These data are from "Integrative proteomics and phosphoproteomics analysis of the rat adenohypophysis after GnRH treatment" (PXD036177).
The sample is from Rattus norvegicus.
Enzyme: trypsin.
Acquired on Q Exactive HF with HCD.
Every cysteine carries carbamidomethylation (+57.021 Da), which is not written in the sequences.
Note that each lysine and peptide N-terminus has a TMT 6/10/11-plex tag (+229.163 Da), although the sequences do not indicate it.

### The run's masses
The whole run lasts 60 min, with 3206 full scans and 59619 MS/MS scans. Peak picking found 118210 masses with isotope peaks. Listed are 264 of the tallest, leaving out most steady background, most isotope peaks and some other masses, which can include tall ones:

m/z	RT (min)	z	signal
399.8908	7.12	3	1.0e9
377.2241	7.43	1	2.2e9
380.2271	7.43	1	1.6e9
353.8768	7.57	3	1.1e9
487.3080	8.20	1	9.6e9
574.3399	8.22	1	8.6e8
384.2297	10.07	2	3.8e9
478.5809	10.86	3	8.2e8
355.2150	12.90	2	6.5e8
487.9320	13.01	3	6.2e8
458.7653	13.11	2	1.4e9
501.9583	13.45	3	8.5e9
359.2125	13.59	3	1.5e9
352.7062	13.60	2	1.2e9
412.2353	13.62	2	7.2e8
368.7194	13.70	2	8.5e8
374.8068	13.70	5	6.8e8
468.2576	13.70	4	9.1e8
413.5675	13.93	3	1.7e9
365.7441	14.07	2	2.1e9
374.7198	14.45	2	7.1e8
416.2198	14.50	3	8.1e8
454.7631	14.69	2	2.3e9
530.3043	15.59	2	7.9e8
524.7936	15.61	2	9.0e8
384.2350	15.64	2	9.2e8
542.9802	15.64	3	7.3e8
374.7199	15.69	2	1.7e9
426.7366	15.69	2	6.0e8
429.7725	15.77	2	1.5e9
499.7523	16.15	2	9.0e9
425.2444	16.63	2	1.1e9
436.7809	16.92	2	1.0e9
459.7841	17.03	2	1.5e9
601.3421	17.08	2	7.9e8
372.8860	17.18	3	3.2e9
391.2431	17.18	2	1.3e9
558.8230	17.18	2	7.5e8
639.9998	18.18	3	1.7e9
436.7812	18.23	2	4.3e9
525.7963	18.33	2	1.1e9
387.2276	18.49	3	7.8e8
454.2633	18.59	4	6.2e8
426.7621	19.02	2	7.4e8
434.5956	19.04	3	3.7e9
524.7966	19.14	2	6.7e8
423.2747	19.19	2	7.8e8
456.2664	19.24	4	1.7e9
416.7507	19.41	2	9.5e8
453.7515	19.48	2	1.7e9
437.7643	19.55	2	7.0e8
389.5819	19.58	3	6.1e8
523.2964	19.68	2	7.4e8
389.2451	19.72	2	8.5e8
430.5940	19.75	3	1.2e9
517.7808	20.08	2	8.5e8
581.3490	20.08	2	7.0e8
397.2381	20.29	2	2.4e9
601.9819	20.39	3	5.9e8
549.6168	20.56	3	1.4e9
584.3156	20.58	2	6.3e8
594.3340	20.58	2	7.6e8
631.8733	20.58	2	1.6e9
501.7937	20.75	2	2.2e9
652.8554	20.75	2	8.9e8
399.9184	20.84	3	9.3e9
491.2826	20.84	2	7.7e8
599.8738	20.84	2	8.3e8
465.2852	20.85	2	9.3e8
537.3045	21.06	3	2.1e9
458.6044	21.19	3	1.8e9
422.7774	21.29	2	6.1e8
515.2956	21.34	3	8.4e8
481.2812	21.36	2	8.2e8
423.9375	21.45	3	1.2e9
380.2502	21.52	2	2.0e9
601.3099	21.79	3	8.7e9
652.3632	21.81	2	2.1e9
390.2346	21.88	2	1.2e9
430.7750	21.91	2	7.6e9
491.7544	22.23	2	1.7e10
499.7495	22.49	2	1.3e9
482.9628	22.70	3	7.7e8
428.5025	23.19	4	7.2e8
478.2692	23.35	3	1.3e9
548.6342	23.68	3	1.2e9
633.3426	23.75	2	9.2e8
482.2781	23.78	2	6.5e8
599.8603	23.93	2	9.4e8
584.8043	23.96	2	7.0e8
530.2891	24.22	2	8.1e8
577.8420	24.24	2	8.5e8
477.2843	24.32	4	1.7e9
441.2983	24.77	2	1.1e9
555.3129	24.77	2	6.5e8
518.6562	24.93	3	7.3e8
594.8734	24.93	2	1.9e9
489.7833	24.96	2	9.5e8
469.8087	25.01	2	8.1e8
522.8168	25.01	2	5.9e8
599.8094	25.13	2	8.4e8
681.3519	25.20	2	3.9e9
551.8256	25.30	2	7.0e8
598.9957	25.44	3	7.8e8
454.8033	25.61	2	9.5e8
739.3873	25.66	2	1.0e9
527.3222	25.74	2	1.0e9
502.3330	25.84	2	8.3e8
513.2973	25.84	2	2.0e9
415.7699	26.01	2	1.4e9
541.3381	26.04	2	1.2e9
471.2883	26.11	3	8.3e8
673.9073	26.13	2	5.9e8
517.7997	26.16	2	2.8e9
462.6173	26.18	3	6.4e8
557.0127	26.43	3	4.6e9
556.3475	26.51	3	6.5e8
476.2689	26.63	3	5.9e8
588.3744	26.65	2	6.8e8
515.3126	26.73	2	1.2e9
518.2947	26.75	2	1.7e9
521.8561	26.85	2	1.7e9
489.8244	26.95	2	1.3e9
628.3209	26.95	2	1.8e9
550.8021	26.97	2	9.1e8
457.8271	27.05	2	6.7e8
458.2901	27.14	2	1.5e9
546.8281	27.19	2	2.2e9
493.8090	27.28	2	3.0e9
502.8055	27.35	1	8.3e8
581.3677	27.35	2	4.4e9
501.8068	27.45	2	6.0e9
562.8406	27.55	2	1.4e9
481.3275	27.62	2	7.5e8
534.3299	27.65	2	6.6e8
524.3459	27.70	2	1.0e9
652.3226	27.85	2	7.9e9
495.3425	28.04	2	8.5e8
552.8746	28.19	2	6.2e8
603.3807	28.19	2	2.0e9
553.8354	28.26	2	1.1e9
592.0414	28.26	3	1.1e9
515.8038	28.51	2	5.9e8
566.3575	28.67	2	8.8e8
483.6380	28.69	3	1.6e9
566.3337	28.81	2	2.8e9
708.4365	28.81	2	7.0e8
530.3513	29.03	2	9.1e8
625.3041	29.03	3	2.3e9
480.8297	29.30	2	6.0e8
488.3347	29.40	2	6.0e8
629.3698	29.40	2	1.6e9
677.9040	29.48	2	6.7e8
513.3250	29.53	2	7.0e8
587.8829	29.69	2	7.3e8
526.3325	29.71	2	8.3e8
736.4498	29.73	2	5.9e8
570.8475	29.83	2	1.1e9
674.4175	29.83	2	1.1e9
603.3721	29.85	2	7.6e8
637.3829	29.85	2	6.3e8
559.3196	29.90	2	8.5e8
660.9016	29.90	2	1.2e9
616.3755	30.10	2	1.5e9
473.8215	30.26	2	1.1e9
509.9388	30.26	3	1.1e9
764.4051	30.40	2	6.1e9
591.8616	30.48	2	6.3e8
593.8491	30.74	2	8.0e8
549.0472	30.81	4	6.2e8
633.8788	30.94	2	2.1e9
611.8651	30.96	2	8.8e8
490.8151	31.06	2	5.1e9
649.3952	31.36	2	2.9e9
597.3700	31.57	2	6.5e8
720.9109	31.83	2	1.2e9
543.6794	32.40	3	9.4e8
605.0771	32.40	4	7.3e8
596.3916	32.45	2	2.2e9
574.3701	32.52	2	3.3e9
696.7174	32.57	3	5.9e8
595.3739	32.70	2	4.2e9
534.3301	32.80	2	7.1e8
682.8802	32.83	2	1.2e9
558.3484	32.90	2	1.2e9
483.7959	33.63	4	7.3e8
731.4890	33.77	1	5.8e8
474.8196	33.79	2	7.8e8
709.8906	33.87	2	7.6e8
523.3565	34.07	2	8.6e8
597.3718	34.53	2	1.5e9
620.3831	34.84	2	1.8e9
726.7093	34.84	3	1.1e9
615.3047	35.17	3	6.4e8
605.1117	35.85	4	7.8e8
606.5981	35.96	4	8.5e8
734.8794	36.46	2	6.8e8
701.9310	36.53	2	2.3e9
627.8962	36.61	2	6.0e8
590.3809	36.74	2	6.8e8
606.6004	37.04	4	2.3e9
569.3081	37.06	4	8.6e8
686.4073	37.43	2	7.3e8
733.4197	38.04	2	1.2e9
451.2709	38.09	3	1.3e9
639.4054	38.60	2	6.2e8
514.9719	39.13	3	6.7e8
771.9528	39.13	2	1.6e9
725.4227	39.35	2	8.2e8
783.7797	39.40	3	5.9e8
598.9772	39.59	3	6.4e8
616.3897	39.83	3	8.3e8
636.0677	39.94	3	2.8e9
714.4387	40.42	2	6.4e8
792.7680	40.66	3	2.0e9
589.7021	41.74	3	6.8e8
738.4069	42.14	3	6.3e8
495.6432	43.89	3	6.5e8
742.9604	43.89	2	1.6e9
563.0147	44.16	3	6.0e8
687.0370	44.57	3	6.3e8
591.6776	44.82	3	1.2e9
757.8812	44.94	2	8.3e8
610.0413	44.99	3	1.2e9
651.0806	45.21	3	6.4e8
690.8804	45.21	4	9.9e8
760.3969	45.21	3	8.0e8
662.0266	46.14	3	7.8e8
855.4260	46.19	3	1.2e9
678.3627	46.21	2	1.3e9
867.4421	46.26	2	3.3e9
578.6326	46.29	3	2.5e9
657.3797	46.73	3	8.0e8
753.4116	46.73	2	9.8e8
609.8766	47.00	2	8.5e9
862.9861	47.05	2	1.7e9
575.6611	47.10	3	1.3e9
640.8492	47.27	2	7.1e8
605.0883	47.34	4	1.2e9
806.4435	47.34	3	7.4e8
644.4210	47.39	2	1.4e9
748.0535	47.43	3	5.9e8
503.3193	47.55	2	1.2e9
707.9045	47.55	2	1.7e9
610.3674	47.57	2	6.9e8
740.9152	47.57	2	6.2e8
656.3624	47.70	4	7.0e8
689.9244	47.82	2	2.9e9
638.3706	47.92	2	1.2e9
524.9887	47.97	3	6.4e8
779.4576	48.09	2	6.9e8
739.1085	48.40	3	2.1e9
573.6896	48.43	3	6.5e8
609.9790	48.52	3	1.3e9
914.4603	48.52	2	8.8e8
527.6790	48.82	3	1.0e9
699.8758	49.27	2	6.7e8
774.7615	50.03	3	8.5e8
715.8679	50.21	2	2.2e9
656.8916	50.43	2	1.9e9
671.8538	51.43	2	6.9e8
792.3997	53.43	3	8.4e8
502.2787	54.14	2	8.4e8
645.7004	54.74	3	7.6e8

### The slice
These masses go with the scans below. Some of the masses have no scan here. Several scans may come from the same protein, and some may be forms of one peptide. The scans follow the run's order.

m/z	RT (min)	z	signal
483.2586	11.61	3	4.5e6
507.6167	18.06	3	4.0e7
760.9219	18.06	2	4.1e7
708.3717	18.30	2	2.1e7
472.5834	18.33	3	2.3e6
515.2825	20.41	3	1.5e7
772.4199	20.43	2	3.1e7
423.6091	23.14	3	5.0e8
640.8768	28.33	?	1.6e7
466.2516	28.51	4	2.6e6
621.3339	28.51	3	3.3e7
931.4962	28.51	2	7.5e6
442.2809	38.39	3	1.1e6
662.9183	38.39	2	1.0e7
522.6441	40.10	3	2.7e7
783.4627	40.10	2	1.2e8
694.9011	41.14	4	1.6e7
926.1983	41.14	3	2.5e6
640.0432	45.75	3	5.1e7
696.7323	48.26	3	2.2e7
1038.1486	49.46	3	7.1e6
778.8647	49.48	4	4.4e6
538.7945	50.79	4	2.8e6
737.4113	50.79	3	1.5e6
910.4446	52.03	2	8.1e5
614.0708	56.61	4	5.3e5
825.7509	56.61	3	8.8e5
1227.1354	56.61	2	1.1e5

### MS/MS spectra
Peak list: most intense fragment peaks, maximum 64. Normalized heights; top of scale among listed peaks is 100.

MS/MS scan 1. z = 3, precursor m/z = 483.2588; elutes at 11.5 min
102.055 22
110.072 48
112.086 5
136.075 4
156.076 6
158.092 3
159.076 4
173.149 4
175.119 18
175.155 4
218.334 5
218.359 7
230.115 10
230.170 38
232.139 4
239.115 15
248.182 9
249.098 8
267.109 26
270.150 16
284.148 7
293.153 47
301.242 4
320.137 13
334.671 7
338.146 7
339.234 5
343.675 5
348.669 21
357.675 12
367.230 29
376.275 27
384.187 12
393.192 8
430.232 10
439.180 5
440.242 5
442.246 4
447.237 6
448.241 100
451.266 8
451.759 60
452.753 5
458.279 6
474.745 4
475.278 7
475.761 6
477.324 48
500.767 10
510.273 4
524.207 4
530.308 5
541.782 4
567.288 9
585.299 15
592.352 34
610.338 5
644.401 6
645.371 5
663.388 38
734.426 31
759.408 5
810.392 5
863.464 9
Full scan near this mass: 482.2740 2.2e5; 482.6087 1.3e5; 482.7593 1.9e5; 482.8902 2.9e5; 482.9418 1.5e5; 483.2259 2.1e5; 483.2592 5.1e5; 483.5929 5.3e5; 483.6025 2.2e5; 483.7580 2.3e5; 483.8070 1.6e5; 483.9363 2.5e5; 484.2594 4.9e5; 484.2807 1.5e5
Top hit: W(diox)HEAADTK (0.90)
From: Dihydropyrimidinase-related protein 1 (Crmp1, Q62950)
Ions assigned: y1 376.275 | y2 477.324 | y3 592.352 | y4 663.388 | y5 734.426 | y6 863.464 | y7++ 500.767 | b1 448.241 | b2 585.299 | b2++ 293.153 | b3++ 357.675 | b4++ 393.192 | b2-H2O 567.288 | b2-H2O++ 284.148 | b3-H2O++ 348.669 | b4-H2O++ 384.187 | int(HE-CO) 239.115 | int(HE-H2O) 249.098 | int(HE) 267.109 | int(HEA-H2O) 320.137 | int(HEA) 338.146 | immonium E 102.055 | immonium H 110.072 | tag ion 230.170

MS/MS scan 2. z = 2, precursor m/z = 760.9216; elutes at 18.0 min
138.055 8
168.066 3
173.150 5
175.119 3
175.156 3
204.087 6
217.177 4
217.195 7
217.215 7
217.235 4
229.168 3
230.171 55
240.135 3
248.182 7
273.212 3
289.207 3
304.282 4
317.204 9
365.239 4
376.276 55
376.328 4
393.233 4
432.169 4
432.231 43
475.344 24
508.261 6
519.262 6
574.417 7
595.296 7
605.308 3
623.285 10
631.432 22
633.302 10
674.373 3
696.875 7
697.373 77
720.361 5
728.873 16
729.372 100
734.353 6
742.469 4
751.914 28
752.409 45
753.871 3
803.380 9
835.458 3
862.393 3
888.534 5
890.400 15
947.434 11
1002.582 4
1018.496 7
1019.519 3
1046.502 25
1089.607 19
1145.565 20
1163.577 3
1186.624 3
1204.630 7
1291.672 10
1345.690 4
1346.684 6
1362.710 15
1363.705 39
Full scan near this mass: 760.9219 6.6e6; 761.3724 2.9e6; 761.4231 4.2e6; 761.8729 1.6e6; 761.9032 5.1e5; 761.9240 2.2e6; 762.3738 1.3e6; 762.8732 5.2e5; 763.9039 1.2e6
Top hit: SDSNEQGVVK (0.99)
From: Thioredoxin-related transmembrane protein 4 (Tmx4, G3V912)
Ions assigned: y1 376.276 | y2 475.344 | y3 574.417 | y4 631.432 | y6 888.534 | y7 1002.582 | y8 1089.607 | y9 1204.630 | b1 317.204 | b2 432.231 | b3 519.262 | b4 633.302 | b6 890.400 | b7 947.434 | b8 1046.502 | b9 1145.565 | y5-NH3 742.469 | y9-H2O 1186.624 | a1 289.207 | a4 605.308 | a8 1018.496 | prec-H2O++ 751.914 | prec-NH3++ 752.409 | tag ion 230.171

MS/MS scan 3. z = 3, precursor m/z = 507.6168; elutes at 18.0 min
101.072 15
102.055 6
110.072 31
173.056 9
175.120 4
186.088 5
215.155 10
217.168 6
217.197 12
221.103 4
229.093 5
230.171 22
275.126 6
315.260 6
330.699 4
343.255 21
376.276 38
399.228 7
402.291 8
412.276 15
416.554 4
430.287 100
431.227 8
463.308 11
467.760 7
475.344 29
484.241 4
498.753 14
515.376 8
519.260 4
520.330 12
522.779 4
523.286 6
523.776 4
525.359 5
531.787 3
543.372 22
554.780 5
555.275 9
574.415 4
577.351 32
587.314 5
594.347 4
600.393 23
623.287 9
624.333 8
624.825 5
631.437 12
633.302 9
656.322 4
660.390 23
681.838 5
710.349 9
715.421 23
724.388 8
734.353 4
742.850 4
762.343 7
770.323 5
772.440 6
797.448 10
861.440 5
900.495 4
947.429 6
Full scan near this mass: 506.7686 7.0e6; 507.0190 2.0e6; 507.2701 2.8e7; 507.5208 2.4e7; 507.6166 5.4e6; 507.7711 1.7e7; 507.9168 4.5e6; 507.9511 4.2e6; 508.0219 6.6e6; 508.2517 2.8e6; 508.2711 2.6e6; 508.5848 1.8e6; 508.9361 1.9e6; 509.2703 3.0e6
The same neutral mass as scan 2, in a different charge state and at about the same time. Shared peaks include that scan's b3, b4, b7, y1, y2, y3 and y4.
Top hit: SDSNEQGVVK (0.99)
From: Thioredoxin-related transmembrane protein 4 (Tmx4, G3V912)
Ions assigned: y1 376.276 | y2 475.344 | y3 574.415 | y4 631.437 | b3 519.260 | b4 633.302 | b5 762.343 | b7 947.429 | a5 734.353 | immonium Q 101.072 | immonium E 102.055 | tag ion 230.171
Likely co-fragmented peptide: LSIGDGQQHHM(ox)GGSK/4 at m/z 507.27, with b2 430.287 | y2 463.308 | y3 520.330 | b3 543.372 | y4 577.351 | b4 600.393 | b5 715.421 | y5 724.388 | b6 772.440 | y6 861.440 | b7 900.495

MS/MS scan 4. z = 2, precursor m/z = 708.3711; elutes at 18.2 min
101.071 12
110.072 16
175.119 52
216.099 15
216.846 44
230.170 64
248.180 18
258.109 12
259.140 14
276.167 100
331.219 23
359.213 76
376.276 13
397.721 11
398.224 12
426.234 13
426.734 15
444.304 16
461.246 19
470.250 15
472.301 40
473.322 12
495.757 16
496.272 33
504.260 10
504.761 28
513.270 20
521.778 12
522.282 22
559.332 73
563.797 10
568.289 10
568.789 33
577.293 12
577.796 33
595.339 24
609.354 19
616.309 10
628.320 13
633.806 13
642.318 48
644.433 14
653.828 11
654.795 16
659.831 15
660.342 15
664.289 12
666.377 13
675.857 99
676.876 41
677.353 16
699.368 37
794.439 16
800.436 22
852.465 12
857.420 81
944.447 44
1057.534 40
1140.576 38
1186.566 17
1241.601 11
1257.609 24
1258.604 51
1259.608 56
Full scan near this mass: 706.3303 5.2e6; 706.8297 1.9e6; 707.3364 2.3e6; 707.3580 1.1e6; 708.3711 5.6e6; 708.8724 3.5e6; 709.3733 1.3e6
Top hit: ELSPGSGPGETR (0.99)
From: Erythrocyte membrane protein band 4.1-like 2 (Epb41l2, A0A0G2K162)
Ions assigned: y1 175.119 | y2 276.167 | y6 616.309 | y9 857.420 | y10 944.447 | y11 1057.534 | b1 359.213 | b2 472.301 | b3 559.332 | b6 800.436 | b10 1140.576 | y2-NH3 259.140 | a1 331.219 | a2 444.304 | prec-H2O++ 699.368 | tag ion 230.170

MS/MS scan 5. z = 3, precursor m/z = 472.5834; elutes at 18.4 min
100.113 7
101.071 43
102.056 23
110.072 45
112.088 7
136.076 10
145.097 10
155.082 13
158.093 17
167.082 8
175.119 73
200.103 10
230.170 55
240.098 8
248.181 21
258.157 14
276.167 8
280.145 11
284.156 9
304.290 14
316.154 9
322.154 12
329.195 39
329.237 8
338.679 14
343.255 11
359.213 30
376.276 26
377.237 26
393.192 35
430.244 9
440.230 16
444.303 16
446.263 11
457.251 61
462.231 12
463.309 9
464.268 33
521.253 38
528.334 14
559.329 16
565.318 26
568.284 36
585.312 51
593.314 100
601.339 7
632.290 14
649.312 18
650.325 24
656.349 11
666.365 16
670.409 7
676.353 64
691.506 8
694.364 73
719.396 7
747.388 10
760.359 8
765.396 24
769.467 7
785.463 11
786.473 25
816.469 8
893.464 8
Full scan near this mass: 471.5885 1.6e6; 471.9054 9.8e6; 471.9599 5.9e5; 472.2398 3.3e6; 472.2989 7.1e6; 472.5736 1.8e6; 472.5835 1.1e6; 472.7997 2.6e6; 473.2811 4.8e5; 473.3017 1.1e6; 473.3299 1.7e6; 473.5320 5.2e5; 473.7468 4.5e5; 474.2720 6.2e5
The same neutral mass as scan 4, at another charge and at about the same time. The peaks in common include scan 4's b1, b3, y1 and y2.
Top hit: ELSPGSGPGETR (0.90)
From: Erythrocyte membrane protein band 4.1-like 2 (Epb41l2, A0A0G2K162)
Ions assigned: y1 175.119 | y2 276.167 | y4 462.231 | y5++ 280.145 | y8 760.359 | b1 359.213 | b3 559.329 | y1-NH3 158.093 | y2-H2O 258.157 | a2 444.303 | immonium E 102.056 | immonium R-NH3 112.088 | tag ion 230.170

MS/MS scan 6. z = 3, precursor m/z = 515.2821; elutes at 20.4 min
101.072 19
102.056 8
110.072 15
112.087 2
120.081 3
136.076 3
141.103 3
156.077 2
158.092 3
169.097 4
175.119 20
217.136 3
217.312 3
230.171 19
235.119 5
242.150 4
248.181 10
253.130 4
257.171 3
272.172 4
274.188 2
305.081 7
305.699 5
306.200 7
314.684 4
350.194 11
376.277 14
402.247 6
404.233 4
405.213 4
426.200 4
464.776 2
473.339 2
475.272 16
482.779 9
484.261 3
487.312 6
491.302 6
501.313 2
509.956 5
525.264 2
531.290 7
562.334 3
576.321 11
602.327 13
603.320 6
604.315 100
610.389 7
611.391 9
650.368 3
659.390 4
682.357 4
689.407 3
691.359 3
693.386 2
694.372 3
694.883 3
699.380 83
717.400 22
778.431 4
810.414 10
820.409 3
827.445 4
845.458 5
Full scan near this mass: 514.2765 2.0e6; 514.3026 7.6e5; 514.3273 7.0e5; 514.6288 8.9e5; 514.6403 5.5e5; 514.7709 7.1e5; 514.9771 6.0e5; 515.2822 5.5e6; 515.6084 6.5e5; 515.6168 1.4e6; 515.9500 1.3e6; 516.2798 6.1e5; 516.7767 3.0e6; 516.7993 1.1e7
Top hit: SSAEIQPAEQVR (0.99)
From: Erythrocyte membrane protein band 4.1-like 2 (Epb41l2, A0A0G2K162)
Ions assigned: y1 175.119 | y2 274.188 | y3 402.247 | y4 531.290 | y5 602.327 | y6 699.380 | y6++ 350.194 | y7 827.445 | b2 404.233 | b3 475.272 | b4 604.315 | b5 717.400 | b6 845.458 | y1-NH3 158.092 | y6-NH3 682.357 | y7-NH3 810.414 | a4 576.321 | a5 689.407 | int(PA-CO) 141.103 | int(PA) 169.097 | int(IQ) 242.150 | int(QPAE) 426.200 | int(PAEQV) 525.264 | immonium Q 101.072 | immonium E 102.056 | immonium R-NH3 112.087 | tag ion 230.171

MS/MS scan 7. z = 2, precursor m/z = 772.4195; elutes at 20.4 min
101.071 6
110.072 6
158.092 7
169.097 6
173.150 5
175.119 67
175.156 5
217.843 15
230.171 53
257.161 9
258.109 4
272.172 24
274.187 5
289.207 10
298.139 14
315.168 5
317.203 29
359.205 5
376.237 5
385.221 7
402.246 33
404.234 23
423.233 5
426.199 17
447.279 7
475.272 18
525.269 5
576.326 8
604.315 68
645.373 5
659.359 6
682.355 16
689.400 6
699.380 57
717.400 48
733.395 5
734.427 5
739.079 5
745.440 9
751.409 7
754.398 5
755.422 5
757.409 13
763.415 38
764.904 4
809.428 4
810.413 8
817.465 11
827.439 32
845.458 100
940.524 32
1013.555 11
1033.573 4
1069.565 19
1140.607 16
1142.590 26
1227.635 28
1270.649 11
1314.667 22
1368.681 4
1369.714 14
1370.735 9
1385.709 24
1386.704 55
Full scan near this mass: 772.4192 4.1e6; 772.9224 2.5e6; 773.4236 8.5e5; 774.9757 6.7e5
The same neutral mass as scan 6, in a different charge state and at about the same time. The peaks in common include scan 6's b4, b5, b6, y1, y2, y3, y6 and y7.
Top hit: SSAEIQPAEQVR (0.99)
From: Erythrocyte membrane protein band 4.1-like 2 (Epb41l2, A0A0G2K162)
Ions assigned: y1 175.119 | y2 274.187 | y3 402.246 | y6 699.380 | y7 827.439 | y8 940.524 | y9 1069.565 | y10 1140.607 | y11 1227.635 | b1 317.203 | b2 404.234 | b3 475.272 | b4 604.315 | b5 717.400 | b6 845.458 | b8 1013.555 | b9 1142.590 | b10 1270.649 | b11 1369.714 | y1-NH3 158.092 | y2-NH3 257.161 | y3-NH3 385.221 | y6-NH3 682.355 | y7-H2O 809.428 | y7-NH3 810.413 | a1 289.207 | a2 376.237 | a3 447.279 | a5 689.400 | a6 817.465 | prec-H2O++ 763.415 | int(PA) 169.097 | int(EQ) 258.109 | int(PAE) 298.139 | int(QPAE) 426.199 | int(PAEQV) 525.269 | immonium Q 101.071 | tag ion 230.171

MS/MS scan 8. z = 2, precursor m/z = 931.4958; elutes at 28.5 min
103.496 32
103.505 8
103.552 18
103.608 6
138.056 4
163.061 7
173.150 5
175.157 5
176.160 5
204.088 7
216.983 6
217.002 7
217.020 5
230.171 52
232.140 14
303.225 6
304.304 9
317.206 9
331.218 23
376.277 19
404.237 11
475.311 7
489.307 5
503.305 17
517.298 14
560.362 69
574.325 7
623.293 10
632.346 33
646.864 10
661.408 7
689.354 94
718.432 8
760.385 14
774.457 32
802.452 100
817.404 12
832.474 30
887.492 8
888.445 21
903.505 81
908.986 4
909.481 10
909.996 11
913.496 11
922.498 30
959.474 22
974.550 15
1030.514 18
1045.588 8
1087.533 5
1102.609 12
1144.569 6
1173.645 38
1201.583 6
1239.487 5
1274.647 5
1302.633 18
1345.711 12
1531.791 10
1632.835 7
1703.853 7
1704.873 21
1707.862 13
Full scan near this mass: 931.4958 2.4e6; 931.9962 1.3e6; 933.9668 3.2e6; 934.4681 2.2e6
Top hit: TWGDAGAAAGGGTPSK (0.99)
From: cAMP-dependent protein kinase type II-beta regulatory subunit (Prkar2b, P12369)
Ions assigned: y1 376.277 | y3 560.362 | y4 661.408 | y5 718.432 | y7 832.474 | y8 903.505 | y9 974.550 | y10 1045.588 | y11 1102.609 | y12 1173.645 | y15 1531.791 | b1 331.218 | b2 517.298 | b3 574.325 | b4 689.354 | b5 760.385 | b6 817.404 | b7 888.445 | b8 959.474 | b9 1030.514 | b10 1087.533 | b11 1144.569 | b12 1201.583 | b13 1302.633 | a1 303.225 | a2 489.307 | prec-H2O++ 922.498 | tag ion 230.171

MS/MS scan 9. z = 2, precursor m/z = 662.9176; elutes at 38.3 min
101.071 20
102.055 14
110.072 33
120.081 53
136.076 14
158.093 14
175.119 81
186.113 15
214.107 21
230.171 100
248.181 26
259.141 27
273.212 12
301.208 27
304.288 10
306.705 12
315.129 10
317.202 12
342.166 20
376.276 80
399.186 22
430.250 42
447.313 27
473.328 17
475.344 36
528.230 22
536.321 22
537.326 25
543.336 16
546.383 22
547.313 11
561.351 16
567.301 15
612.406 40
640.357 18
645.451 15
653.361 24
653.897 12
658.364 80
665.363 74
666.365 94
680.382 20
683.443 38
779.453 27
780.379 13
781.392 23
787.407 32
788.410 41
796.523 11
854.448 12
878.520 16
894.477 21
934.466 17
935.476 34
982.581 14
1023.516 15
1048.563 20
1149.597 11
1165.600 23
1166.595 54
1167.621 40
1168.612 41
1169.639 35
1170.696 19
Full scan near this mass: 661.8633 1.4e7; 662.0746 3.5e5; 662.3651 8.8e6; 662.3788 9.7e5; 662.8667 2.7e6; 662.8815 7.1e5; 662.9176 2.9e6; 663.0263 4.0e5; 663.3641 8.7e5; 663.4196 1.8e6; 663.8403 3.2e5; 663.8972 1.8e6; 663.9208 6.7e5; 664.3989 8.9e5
Top hit: SYSLVVAK (0.90)
From: Erythrocyte membrane protein band 4.1-like 2 (Epb41l2, A0A0G2K162)
Ions assigned: y1 376.276 | y2 447.313 | y3 546.383 | y4 645.451 | b1 317.202 | b3 567.301 | b4 680.382 | b5 779.453 | b6 878.520 | immonium Y 136.076 | tag ion 230.171

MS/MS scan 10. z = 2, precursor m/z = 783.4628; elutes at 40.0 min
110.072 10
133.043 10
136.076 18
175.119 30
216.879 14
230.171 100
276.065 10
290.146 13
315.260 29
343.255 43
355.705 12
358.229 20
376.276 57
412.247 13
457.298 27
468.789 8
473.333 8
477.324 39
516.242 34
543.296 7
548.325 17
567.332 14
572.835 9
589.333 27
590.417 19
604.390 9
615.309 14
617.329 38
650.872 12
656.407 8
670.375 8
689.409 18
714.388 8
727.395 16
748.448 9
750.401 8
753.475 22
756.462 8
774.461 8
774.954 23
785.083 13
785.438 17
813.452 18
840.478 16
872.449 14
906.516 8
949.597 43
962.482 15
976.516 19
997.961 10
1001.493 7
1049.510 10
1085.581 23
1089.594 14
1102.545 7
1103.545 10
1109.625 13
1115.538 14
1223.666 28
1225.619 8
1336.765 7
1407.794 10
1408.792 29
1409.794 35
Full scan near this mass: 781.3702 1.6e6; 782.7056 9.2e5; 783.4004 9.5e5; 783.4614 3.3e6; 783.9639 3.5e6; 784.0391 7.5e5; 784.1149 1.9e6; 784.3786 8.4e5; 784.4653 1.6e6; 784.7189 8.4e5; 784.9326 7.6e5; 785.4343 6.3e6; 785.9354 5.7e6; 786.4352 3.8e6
Top hit: INCPVYITK (0.99)
From: Dihydropyrimidinase-related protein 1 (Crmp1, Q62950)
Ions assigned: y1 376.276 | y2 477.324 | y4 753.475 | y6 949.597 | y7 1109.625 | y8 1223.666 | b1 343.255 | b2 457.298 | b3 617.329 | b4 714.388 | b5 813.452 | b6 976.516 | b7 1089.594 | a1 315.260 | a3 589.333 | prec-H2O++ 774.461 | prec-NH3++ 774.954 | immonium C(cam) 133.043 | immonium Y 136.076 | tag ion 230.171

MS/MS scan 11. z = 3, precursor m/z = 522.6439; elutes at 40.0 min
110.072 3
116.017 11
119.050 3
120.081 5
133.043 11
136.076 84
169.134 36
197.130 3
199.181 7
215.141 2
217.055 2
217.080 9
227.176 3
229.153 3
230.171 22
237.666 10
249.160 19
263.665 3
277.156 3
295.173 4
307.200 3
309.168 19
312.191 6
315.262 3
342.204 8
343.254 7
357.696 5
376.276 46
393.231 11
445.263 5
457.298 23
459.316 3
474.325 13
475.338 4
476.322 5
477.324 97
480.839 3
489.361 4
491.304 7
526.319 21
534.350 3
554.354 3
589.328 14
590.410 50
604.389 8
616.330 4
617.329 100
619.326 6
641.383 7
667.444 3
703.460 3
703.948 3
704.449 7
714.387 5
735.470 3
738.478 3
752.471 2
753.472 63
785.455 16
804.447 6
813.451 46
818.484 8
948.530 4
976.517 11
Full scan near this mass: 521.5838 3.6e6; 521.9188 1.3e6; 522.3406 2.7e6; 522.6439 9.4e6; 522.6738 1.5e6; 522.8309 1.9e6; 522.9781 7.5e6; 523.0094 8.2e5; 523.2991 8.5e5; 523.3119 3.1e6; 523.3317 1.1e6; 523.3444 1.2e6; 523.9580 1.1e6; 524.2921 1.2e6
The same neutral mass as scan 10, at another charge and at about the same time. Shared peaks include scan 10's b2, b3, b4, b5, b6, y1, y2 and y4.
Top hit: INCPVYITK (0.99)
From: Dihydropyrimidinase-related protein 1 (Crmp1, Q62950)
Ions assigned: y1 376.276 | y2 477.324 | y3 590.410 | y4 753.472 | b1 343.254 | b2 457.298 | b3 617.329 | b4 714.387 | b5 813.451 | b6 976.517 | y2-H2O 459.316 | y4-H2O 735.470 | a1 315.262 | a3 589.328 | a5 785.455 | int(PV-CO) 169.134 | int(PV) 197.130 | int(IT) 215.141 | int(YI-CO) 249.160 | int(YI) 277.156 | immonium C(cam) 133.043 | immonium Y 136.076 | tag ion 230.171

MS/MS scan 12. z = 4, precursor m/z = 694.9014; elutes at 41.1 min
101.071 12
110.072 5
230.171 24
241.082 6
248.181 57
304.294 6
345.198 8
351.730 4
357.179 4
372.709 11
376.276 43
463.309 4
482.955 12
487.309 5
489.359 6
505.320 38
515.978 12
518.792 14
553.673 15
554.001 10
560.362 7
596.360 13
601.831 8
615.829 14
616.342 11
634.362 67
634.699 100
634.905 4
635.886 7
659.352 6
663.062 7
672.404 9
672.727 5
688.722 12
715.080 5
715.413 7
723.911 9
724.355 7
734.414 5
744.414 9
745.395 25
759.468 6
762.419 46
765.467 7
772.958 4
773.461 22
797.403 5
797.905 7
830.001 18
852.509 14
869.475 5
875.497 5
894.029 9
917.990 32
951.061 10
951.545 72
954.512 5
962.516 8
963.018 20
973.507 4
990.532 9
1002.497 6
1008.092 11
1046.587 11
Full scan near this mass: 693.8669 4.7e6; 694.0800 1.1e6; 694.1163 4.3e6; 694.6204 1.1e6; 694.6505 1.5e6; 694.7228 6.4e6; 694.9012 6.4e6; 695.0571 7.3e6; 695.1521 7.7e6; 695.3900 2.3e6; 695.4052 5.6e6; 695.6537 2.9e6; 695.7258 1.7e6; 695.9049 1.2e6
Top hit: KDKEEEVIQDIQEEK (0.99)
From: Erythrocyte membrane protein band 4.1-like 2 (Epb41l2, A0A0G2K162)
Ions assigned: y1 376.276 | y2 505.320 | y3 634.362 | y4 762.419 | y5 875.497 | y6 990.532 | y8++ 616.342 | b2++ 351.730 | b6+++ 482.955 | b7++ 773.461 | b7+++ 515.978 | b8++ 830.001 | b8+++ 553.673 | b9++ 894.029 | b9+++ 596.360 | b10++ 951.545 | b10+++ 634.699 | b11++ 1008.092 | b11+++ 672.404 | b12+++ 715.080 | y2-H2O 487.309 | y4-H2O 744.414 | y4-NH3 745.395 | y4-H2O++ 372.709 | y6-NH3 973.507 | b6-NH3++ 715.413 | int(IQD) 357.179 | immonium Q 101.071 | tag ion 230.171

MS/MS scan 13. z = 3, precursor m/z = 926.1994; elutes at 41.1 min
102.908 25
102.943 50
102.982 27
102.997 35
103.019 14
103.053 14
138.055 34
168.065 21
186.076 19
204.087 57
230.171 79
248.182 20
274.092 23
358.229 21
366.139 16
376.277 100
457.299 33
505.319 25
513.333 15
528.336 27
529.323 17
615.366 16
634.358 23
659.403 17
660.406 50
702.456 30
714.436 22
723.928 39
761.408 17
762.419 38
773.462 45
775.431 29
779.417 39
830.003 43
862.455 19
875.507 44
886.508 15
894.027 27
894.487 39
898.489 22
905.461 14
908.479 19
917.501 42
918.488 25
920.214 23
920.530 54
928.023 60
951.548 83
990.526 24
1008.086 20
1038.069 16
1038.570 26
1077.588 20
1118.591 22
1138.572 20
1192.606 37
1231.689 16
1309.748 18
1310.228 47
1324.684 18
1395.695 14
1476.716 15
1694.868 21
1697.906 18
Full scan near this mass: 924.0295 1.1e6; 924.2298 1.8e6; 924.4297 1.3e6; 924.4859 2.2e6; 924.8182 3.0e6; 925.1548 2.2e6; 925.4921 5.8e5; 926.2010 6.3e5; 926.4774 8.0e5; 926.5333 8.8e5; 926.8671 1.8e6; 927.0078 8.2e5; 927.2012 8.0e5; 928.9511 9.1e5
The same neutral mass as scan 12, at another charge and at about the same time. Recurring here: that scan's b10++, b11++, y1, y2, y3, y4, y5 and y6.
Top hit: KDKEEEVIQDIQEEK (0.99)
From: Erythrocyte membrane protein band 4.1-like 2 (Epb41l2, A0A0G2K162)
Ions assigned: y1 376.277 | y2 505.319 | y3 634.358 | y4 762.419 | y5 875.507 | y6 990.526 | y7 1118.591 | y8 1231.689 | y13++ 1038.069 | b2 702.456 | b5++ 659.403 | b6++ 723.928 | b7++ 773.462 | b8++ 830.003 | b9++ 894.027 | b10++ 951.548 | b11++ 1008.086 | prec-NH3+++ 920.530 | tag ion 230.171 | y13++ isotope 1038.570
Likely co-fragmented peptide: GAVASVTFDDFHK/2 at m/z 926.51, with b2 358.229 | b3 457.299 | y2 513.333 | b4 528.336 | b5 615.366 | y3 660.406 | b6 714.436 | y4 775.431 | y7 1138.572 | b10 1192.606 | y9 1324.684

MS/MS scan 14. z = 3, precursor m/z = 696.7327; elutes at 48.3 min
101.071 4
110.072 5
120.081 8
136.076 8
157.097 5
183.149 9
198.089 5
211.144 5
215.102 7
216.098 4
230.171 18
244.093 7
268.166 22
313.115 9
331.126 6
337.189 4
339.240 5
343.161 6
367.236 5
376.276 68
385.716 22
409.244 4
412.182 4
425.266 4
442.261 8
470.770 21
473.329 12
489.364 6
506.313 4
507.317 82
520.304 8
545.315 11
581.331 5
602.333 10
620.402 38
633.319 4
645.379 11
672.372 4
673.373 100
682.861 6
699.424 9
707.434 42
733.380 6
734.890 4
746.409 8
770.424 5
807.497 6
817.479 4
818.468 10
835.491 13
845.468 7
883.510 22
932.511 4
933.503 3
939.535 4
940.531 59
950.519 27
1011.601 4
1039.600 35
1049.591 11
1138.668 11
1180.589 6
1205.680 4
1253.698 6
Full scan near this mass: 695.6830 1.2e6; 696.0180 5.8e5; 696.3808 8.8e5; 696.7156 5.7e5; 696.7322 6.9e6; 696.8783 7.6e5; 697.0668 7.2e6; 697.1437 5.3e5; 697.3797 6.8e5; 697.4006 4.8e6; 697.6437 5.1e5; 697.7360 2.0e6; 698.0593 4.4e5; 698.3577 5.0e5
Top hit: SLDGAPIGVVDQSLMK (0.99)
From: Erythrocyte membrane protein band 4.1-like 2 (Epb41l2, A0A0G2K162)
Ions assigned: y1 376.276 | y2 507.317 | y3 620.402 | y4 707.434 | y5 835.491 | y6 950.519 | y7 1049.591 | y9 1205.680 | b3 545.315 | b4 602.333 | b5 673.373 | b6 770.424 | b7 883.510 | b8 940.531 | b9 1039.600 | b10 1138.668 | b11 1253.698 | y5-H2O 817.479 | y5-NH3 818.468 | y5-H2O++ 409.244 | y6-H2O 932.511 | a5 645.379 | a9 1011.601 | int(GV) 157.097 | int(PI-CO) 183.149 | int(QS-H2O) 198.089 | int(PI) 211.144 | int(VD) 215.102 | int(QS) 216.098 | int(DQ) 244.093 | int(PIG) 268.166 | int(DQS-H2O) 313.115 | int(DQS) 331.126 | int(VDQ) 343.161 | int(PIGV) 367.236 | int(PIGVVD) 581.331 | immonium Q 101.071 | tag ion 230.171

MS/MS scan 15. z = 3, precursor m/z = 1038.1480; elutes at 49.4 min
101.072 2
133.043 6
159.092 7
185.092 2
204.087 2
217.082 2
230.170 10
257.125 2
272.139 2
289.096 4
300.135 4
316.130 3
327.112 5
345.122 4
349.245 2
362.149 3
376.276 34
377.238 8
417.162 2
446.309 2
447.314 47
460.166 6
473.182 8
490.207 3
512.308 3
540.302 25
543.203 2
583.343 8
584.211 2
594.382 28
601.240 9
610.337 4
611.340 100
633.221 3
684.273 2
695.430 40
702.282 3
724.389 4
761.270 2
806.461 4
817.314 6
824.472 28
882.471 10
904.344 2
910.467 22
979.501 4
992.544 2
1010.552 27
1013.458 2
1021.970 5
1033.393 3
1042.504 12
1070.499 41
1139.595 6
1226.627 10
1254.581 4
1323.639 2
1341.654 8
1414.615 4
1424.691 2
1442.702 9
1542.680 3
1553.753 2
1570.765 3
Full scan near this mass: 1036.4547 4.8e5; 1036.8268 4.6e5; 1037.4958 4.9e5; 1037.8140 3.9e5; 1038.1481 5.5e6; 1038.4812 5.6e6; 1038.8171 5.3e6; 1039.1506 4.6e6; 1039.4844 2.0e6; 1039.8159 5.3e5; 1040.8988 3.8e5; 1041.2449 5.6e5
Top hit: FYAP(ox)WCPSCQQTDSEWETFAK (0.80); or FYAPW(ox)CPSCQQTDSEWETFAK (0.05)
From: Thioredoxin-related transmembrane protein 4 (Tmx4, G3V912)
Ions assigned for the first candidate: y1 376.276 | y2 447.314 | y3 594.382 | y4 695.430 | y5 824.472 | y6 1010.552 | y7 1139.595 | y8 1226.627 | y9 1341.654 | y10 1442.702 | y11 1570.765 | y15++ 1021.970 | b1 377.238 | b2 540.302 | b3 611.340 | b4 724.389 | b5 910.467 | b6 1070.499 | b8 1254.581 | b9 1414.615 | b10 1542.680 | y5-H2O 806.461 | y6-H2O 992.544 | y9-H2O 1323.639 | y10-H2O 1424.691 | y15-NH3++ 1013.458 | a1 349.245 | a2 512.308 | a3 583.343 | a5 882.471 | a6 1042.504 | int(AP(ox)) 185.092 | int(TD) 217.082 | int(QQ) 257.125 | int(P(ox)W-CO) 272.139 | int(CQ) 289.096 | int(P(ox)W) 300.135 | int(EW) 316.130 | int(CPS-H2O) 327.112 | int(CPS) 345.122 | int(P(ox)WC) 460.166 | int(PSCQ) 473.182 | int(PSCQQ) 601.240 | immonium Q 101.072 | immonium C(cam) 133.043 | immonium W 159.092 | tag ion 230.170

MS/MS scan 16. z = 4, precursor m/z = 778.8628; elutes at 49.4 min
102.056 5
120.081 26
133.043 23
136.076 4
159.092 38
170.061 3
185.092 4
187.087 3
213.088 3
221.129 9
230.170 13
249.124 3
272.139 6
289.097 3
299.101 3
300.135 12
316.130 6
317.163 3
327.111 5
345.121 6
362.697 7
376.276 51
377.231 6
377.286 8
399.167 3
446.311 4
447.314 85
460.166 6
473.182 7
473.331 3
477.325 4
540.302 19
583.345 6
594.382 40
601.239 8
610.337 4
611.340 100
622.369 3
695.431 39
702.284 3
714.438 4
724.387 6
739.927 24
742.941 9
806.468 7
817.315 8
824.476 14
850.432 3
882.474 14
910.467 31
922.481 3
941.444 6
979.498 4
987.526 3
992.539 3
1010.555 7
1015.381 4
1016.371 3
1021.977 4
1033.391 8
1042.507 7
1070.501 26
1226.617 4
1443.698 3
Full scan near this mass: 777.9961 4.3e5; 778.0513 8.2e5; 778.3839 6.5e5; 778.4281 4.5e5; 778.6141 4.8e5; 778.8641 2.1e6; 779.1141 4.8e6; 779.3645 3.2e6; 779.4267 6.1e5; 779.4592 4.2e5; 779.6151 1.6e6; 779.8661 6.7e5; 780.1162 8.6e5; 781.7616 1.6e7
Top hit: FYAP(ox)WCPSCQQTDSEWETFAK (0.90)
From: Thioredoxin-related transmembrane protein 4 (Tmx4, G3V912)
Ions assigned: y1 376.276 | y2 447.314 | y3 594.382 | y4 695.431 | y5 824.476 | y6 1010.555 | y8 1226.617 | y15++ 1021.977 | b2 540.302 | b3 611.340 | b4 724.387 | b5 910.467 | b6 1070.501 | y5-H2O 806.468 | y6-H2O 992.539 | a3 583.345 | a5 882.474 | a6 1042.507 | int(AP(ox)) 185.092 | int(TF-CO) 221.129 | int(TF) 249.124 | int(P(ox)W-CO) 272.139 | int(CQ) 289.097 | int(P(ox)W) 300.135 | int(EW) 316.130 | int(CPS-H2O) 327.111 | int(CPS) 345.121 | int(P(ox)WC) 460.166 | int(PSCQ) 473.182 | int(PSCQQ) 601.239 | int(PSCQQT) 702.284 | immonium E 102.056 | immonium F 120.081 | immonium C(cam) 133.043 | immonium Y 136.076 | immonium W 159.092 | tag ion 230.170

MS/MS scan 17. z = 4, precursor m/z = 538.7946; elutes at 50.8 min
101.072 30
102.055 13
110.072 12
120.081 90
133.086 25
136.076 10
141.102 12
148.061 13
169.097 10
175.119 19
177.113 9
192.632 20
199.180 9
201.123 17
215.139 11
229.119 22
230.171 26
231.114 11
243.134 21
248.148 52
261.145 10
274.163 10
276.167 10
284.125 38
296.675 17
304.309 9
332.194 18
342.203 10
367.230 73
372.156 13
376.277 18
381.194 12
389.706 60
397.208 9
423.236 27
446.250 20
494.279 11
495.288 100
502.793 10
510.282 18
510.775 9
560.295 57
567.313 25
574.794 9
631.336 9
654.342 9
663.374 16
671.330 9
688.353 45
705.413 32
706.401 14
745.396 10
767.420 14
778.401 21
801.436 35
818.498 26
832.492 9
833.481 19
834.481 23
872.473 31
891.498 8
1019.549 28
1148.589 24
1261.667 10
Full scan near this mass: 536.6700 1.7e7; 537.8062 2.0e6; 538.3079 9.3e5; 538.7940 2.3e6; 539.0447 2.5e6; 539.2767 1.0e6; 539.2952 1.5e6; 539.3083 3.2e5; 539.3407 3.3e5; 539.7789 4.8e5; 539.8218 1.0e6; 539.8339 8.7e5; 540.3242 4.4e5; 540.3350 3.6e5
Top hit: HQPADLLEFALQHFTR (0.99)
From: cAMP-dependent protein kinase type II-beta regulatory subunit (Prkar2b, P12369)
Ions assigned: y1 175.119 | y2 276.167 | y3 423.236 | y4 560.295 | y5 688.353 | y6 801.436 | y7 872.473 | y8 1019.549 | y8++ 510.282 | y9 1148.589 | y9++ 574.794 | y10 1261.667 | y10++ 631.336 | y12++ 745.396 | b1 367.230 | b2 495.288 | b2++ 248.148 | b3++ 296.675 | b4 663.374 | b4++ 332.194 | b5 778.401 | b5++ 389.706 | b6 891.498 | b6++ 446.250 | b7++ 502.793 | b8++ 567.313 | y5-NH3 671.330 | b5-NH3++ 381.194 | b7-NH3++ 494.279 | int(PA-CO) 141.102 | int(PA) 169.097 | int(DL-CO) 201.123 | int(LE-CO) 215.139 | int(DL) 229.119 | int(LE) 243.134 | int(PAD) 284.125 | int(DLL) 342.203 | int(PADL) 397.208 | immonium Q 101.072 | immonium E 102.055 | immonium H 110.072 | immonium F 120.081 | tag ion 230.171

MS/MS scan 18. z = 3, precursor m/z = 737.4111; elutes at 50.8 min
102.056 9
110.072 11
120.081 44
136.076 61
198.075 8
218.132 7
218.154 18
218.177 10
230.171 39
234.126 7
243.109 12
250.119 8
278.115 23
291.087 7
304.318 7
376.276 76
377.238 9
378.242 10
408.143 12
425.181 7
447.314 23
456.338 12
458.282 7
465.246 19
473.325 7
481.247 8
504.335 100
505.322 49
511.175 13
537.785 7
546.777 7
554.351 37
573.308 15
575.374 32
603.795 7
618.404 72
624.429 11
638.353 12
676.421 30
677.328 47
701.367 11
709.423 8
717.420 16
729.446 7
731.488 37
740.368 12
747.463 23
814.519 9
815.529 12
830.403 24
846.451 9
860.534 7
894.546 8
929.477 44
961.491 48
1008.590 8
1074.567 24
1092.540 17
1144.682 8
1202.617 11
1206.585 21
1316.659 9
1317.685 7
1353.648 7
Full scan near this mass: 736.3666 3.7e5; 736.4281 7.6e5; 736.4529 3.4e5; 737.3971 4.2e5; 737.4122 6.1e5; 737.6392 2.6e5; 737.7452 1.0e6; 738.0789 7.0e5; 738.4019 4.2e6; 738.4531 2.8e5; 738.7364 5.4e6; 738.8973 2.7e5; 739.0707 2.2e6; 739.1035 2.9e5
Top hit: GPGIYEDLQNYILEK (0.99)
From: Thioredoxin-related transmembrane protein 4 (Tmx4, G3V912)
Ions assigned: y1 376.276 | y2 505.322 | y3 618.404 | y4 731.488 | y5 894.546 | y6 1008.590 | b4 554.351 | b5 717.420 | b6 846.451 | b7 961.491 | b8 1074.567 | b9 1202.617 | b10 1316.659 | int(YED) 408.143 | immonium E 102.056 | immonium Y 136.076 | tag ion 230.171

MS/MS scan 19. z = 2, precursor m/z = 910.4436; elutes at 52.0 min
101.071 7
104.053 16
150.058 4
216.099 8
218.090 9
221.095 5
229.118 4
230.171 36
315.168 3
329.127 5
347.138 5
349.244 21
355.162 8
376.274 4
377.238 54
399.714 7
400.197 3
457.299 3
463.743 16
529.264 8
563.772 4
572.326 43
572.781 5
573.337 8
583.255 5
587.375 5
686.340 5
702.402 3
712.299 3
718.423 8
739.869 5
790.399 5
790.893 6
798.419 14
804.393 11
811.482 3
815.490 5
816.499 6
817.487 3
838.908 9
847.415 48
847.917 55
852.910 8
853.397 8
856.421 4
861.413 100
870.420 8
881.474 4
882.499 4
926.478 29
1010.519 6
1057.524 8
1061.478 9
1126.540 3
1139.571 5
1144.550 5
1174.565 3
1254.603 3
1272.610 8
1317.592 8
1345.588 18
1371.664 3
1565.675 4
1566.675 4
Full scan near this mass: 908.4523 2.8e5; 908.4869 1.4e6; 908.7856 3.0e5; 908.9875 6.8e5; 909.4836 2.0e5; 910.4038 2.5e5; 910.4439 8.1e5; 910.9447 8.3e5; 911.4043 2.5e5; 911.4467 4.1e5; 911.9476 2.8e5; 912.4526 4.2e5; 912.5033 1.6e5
Top hit: NLDPEQMSQVLDAM (0.99)
From: cAMP-dependent protein kinase type II-beta regulatory subunit (Prkar2b, P12369)
Ions assigned: y1 150.058 | y2 221.095 | b2 457.299 | b3 572.326 | b5 798.419 | b6 926.478 | b7 1057.524 | b8 1144.550 | b9 1272.610 | y12-H2O 1345.588 | b8-H2O 1126.540 | b9-H2O 1254.603 | int(SQV) 315.168 | int(QMS-H2O) 329.127 | int(QMS) 347.138 | int(PEQ) 355.162 | immonium Q 101.071 | immonium M 104.053 | tag ion 230.171

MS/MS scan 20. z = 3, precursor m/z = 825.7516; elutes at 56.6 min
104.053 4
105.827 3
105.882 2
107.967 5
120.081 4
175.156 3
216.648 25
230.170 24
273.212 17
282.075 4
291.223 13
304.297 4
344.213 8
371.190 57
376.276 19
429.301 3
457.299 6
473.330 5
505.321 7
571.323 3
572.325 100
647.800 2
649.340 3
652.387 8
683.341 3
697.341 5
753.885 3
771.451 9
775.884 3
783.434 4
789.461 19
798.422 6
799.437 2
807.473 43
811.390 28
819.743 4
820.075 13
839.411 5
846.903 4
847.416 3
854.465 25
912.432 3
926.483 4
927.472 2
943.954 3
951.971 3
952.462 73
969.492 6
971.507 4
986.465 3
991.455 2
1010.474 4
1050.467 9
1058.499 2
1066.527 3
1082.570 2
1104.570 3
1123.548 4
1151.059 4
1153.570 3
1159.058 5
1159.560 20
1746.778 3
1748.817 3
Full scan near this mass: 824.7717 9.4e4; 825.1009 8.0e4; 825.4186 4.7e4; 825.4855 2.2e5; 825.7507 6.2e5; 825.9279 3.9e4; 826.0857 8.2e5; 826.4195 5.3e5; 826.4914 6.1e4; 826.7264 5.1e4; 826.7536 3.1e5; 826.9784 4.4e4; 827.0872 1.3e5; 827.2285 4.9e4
Against scan 19, the neutral mass is about 655.36 Da heavier. Shared peaks include that scan's b2, b3, b5 and b6.
Top hit: NLDPEQMSQVLDAMFEK + a sodium ion in place of a proton (+21.982 Da) (site open) (0.90)
From: cAMP-dependent protein kinase type II-beta regulatory subunit (Prkar2b, P12369)
Ions assigned: y1 376.276 | y2 505.321 | y3 652.387 | y4 783.434 | y5 854.465 | y7 1104.570 | y12++ 839.411 | y14++ 952.462 | y16++ 1066.527 | b1 344.213 | b2 457.299 | b3 572.325 | b5 798.422 | b6 926.483 | y14-NH3++ 943.954 | a2 429.301 | prec-H2O+++ 819.743 | prec-NH3+++ 820.075 | immonium M 104.053 | immonium F 120.081 | tag ion 230.170

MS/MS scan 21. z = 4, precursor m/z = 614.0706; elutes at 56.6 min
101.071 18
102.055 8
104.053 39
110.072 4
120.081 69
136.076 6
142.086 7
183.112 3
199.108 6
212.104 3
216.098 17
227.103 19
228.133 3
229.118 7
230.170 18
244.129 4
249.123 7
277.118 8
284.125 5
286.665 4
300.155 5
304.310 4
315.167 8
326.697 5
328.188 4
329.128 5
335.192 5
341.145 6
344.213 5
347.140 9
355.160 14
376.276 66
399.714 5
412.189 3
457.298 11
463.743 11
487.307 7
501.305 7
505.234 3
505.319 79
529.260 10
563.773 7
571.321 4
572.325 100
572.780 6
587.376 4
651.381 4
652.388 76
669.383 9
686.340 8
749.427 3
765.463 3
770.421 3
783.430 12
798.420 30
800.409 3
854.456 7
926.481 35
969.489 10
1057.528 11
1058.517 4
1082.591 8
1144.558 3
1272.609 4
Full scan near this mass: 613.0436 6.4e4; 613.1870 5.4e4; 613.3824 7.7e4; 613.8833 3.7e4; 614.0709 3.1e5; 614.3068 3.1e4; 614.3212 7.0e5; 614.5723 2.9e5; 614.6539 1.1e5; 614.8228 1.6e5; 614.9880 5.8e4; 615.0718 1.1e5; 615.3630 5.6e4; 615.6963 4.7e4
Against scan 20, the neutral mass is about 21.98 Da lighter. Shared peaks include that scan's b3, b5, b6, y1, y2, y3, y4 and y5. Moved by the same mass: that scan's y7 to 1082.591.
Top hit: NLDPEQMSQVLDAMFEK (0.99)
From: cAMP-dependent protein kinase type II-beta regulatory subunit (Prkar2b, P12369)
Ions assigned: y1 376.276 | y2 505.319 | y3 652.388 | y3++ 326.697 | y4 783.430 | y5 854.456 | y6 969.489 | y7 1082.591 | b1 344.213 | b2 457.298 | b3 572.325 | b4 669.383 | b5 798.420 | b6 926.481 | b7 1057.528 | b8 1144.558 | b9 1272.609 | y2-H2O 487.307 | a5 770.421 | int(PE-CO) 199.108 | int(SQ) 216.098 | int(PE) 227.103 | int(QV) 228.133 | int(LD) 229.118 | int(FE-CO) 249.123 | int(FE) 277.118 | int(LDA) 300.155 | int(SQV) 315.167 | int(VLD) 328.188 | int(QMS-H2O) 329.128 | int(QMS) 347.140 | int(PEQ) 355.160 | immonium Q 101.071 | immonium E 102.055 | immonium M 104.053 | immonium F 120.081 | tag ion 230.170

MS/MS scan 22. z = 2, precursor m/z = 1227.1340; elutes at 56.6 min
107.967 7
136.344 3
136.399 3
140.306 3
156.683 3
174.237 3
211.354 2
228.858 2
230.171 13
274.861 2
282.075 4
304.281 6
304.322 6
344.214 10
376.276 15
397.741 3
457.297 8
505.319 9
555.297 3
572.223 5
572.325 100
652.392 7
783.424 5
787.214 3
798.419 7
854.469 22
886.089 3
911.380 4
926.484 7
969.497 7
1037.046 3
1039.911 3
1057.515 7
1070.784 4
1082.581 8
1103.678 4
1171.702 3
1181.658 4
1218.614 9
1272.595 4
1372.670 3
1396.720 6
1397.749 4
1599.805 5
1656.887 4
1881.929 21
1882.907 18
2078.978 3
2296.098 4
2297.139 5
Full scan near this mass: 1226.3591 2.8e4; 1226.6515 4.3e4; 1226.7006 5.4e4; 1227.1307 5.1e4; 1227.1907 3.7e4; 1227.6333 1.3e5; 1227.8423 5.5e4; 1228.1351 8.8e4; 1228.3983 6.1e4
Same neutral mass as scan 21, at another charge and at about the same time. Recurring here: scan 21's b9, y1, y2, y3, y4, y5, y6 and y7.
Top hit: NLDPEQMSQVLDAMFEK (0.99)
From: cAMP-dependent protein kinase type II-beta regulatory subunit (Prkar2b, P12369)
Ions assigned: y1 376.276 | y2 505.319 | y3 652.392 | y4 783.424 | y5 854.469 | y6 969.497 | y7 1082.581 | y8 1181.658 | y10 1396.720 | y14 1881.929 | b1 344.214 | b2 457.297 | b3 572.325 | b5 798.419 | b6 926.484 | b7 1057.515 | b9 1272.595 | b12 1599.805 | b3-NH3 555.297 | prec-NH3++ 1218.614 | tag ion 230.171

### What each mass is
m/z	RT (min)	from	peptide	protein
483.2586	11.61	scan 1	W(diox)HEAADTK	Crmp1
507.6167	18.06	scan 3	SDSNEQGVVK	Tmx4
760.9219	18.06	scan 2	SDSNEQGVVK	Tmx4
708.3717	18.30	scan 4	ELSPGSGPGETR	Epb41l2
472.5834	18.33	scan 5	ELSPGSGPGETR	Epb41l2
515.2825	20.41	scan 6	SSAEIQPAEQVR	Epb41l2
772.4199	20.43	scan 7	SSAEIQPAEQVR	Epb41l2
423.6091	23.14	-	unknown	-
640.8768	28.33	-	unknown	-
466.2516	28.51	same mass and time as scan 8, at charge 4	TWGDAGAAAGGGTPSK	Prkar2b
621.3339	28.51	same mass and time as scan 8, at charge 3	TWGDAGAAAGGGTPSK	Prkar2b
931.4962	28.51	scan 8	TWGDAGAAAGGGTPSK	Prkar2b
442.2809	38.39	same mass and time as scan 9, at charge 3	SYSLVVAK	Epb41l2
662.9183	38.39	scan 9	SYSLVVAK	Epb41l2
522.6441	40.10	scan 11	INCPVYITK	Crmp1
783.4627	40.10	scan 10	INCPVYITK	Crmp1
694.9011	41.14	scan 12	KDKEEEVIQDIQEEK	Epb41l2
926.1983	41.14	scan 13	KDKEEEVIQDIQEEK	Epb41l2
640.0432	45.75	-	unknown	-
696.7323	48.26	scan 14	SLDGAPIGVVDQSLMK	Epb41l2
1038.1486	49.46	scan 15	FYAP(ox)WCPSCQQTDSEWETFAK (site uncertain)	Tmx4
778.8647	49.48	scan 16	FYAP(ox)WCPSCQQTDSEWETFAK	Tmx4
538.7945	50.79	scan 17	HQPADLLEFALQHFTR	Prkar2b
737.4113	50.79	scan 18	GPGIYEDLQNYILEK	Tmx4
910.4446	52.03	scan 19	NLDPEQMSQVLDAM	Prkar2b
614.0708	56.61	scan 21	NLDPEQMSQVLDAMFEK	Prkar2b
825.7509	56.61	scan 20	NLDPEQMSQVLDAMFEK + a sodium ion in place of a proton (+21.982 Da) (site open)	Prkar2b
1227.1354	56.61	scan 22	NLDPEQMSQVLDAMFEK	Prkar2b

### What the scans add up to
- Scans 1, 10 and 11: 2 peptides of Dihydropyrimidinase-related protein 1 (Crmp1, Q62950). These scans cover residues 123-130 and 246-254 of its 572 residues.
- Scans 2, 3, 15, 16 and 18: 3 peptides of Thioredoxin-related transmembrane protein 4 (Tmx4, G3V912). These scans cover residues 57-77, 122-136 and 292-301 of its 336 residues.
- Scans 4, 5, 6, 7, 9, 12, 13 and 14: 5 peptides of Erythrocyte membrane protein band 4.1-like 2 (Epb41l2, A0A0G2K162). These scans cover residues 87-94, 153-179, 545-560 and 757-768 of its 1048 residues.
- Scans 8, 17, 19, 20, 21 and 22: 4 peptides of cAMP-dependent protein kinase type II-beta regulatory subunit (Prkar2b, P12369). These scans cover residues 23-38, 57-72 and 155-171 of its 416 residues.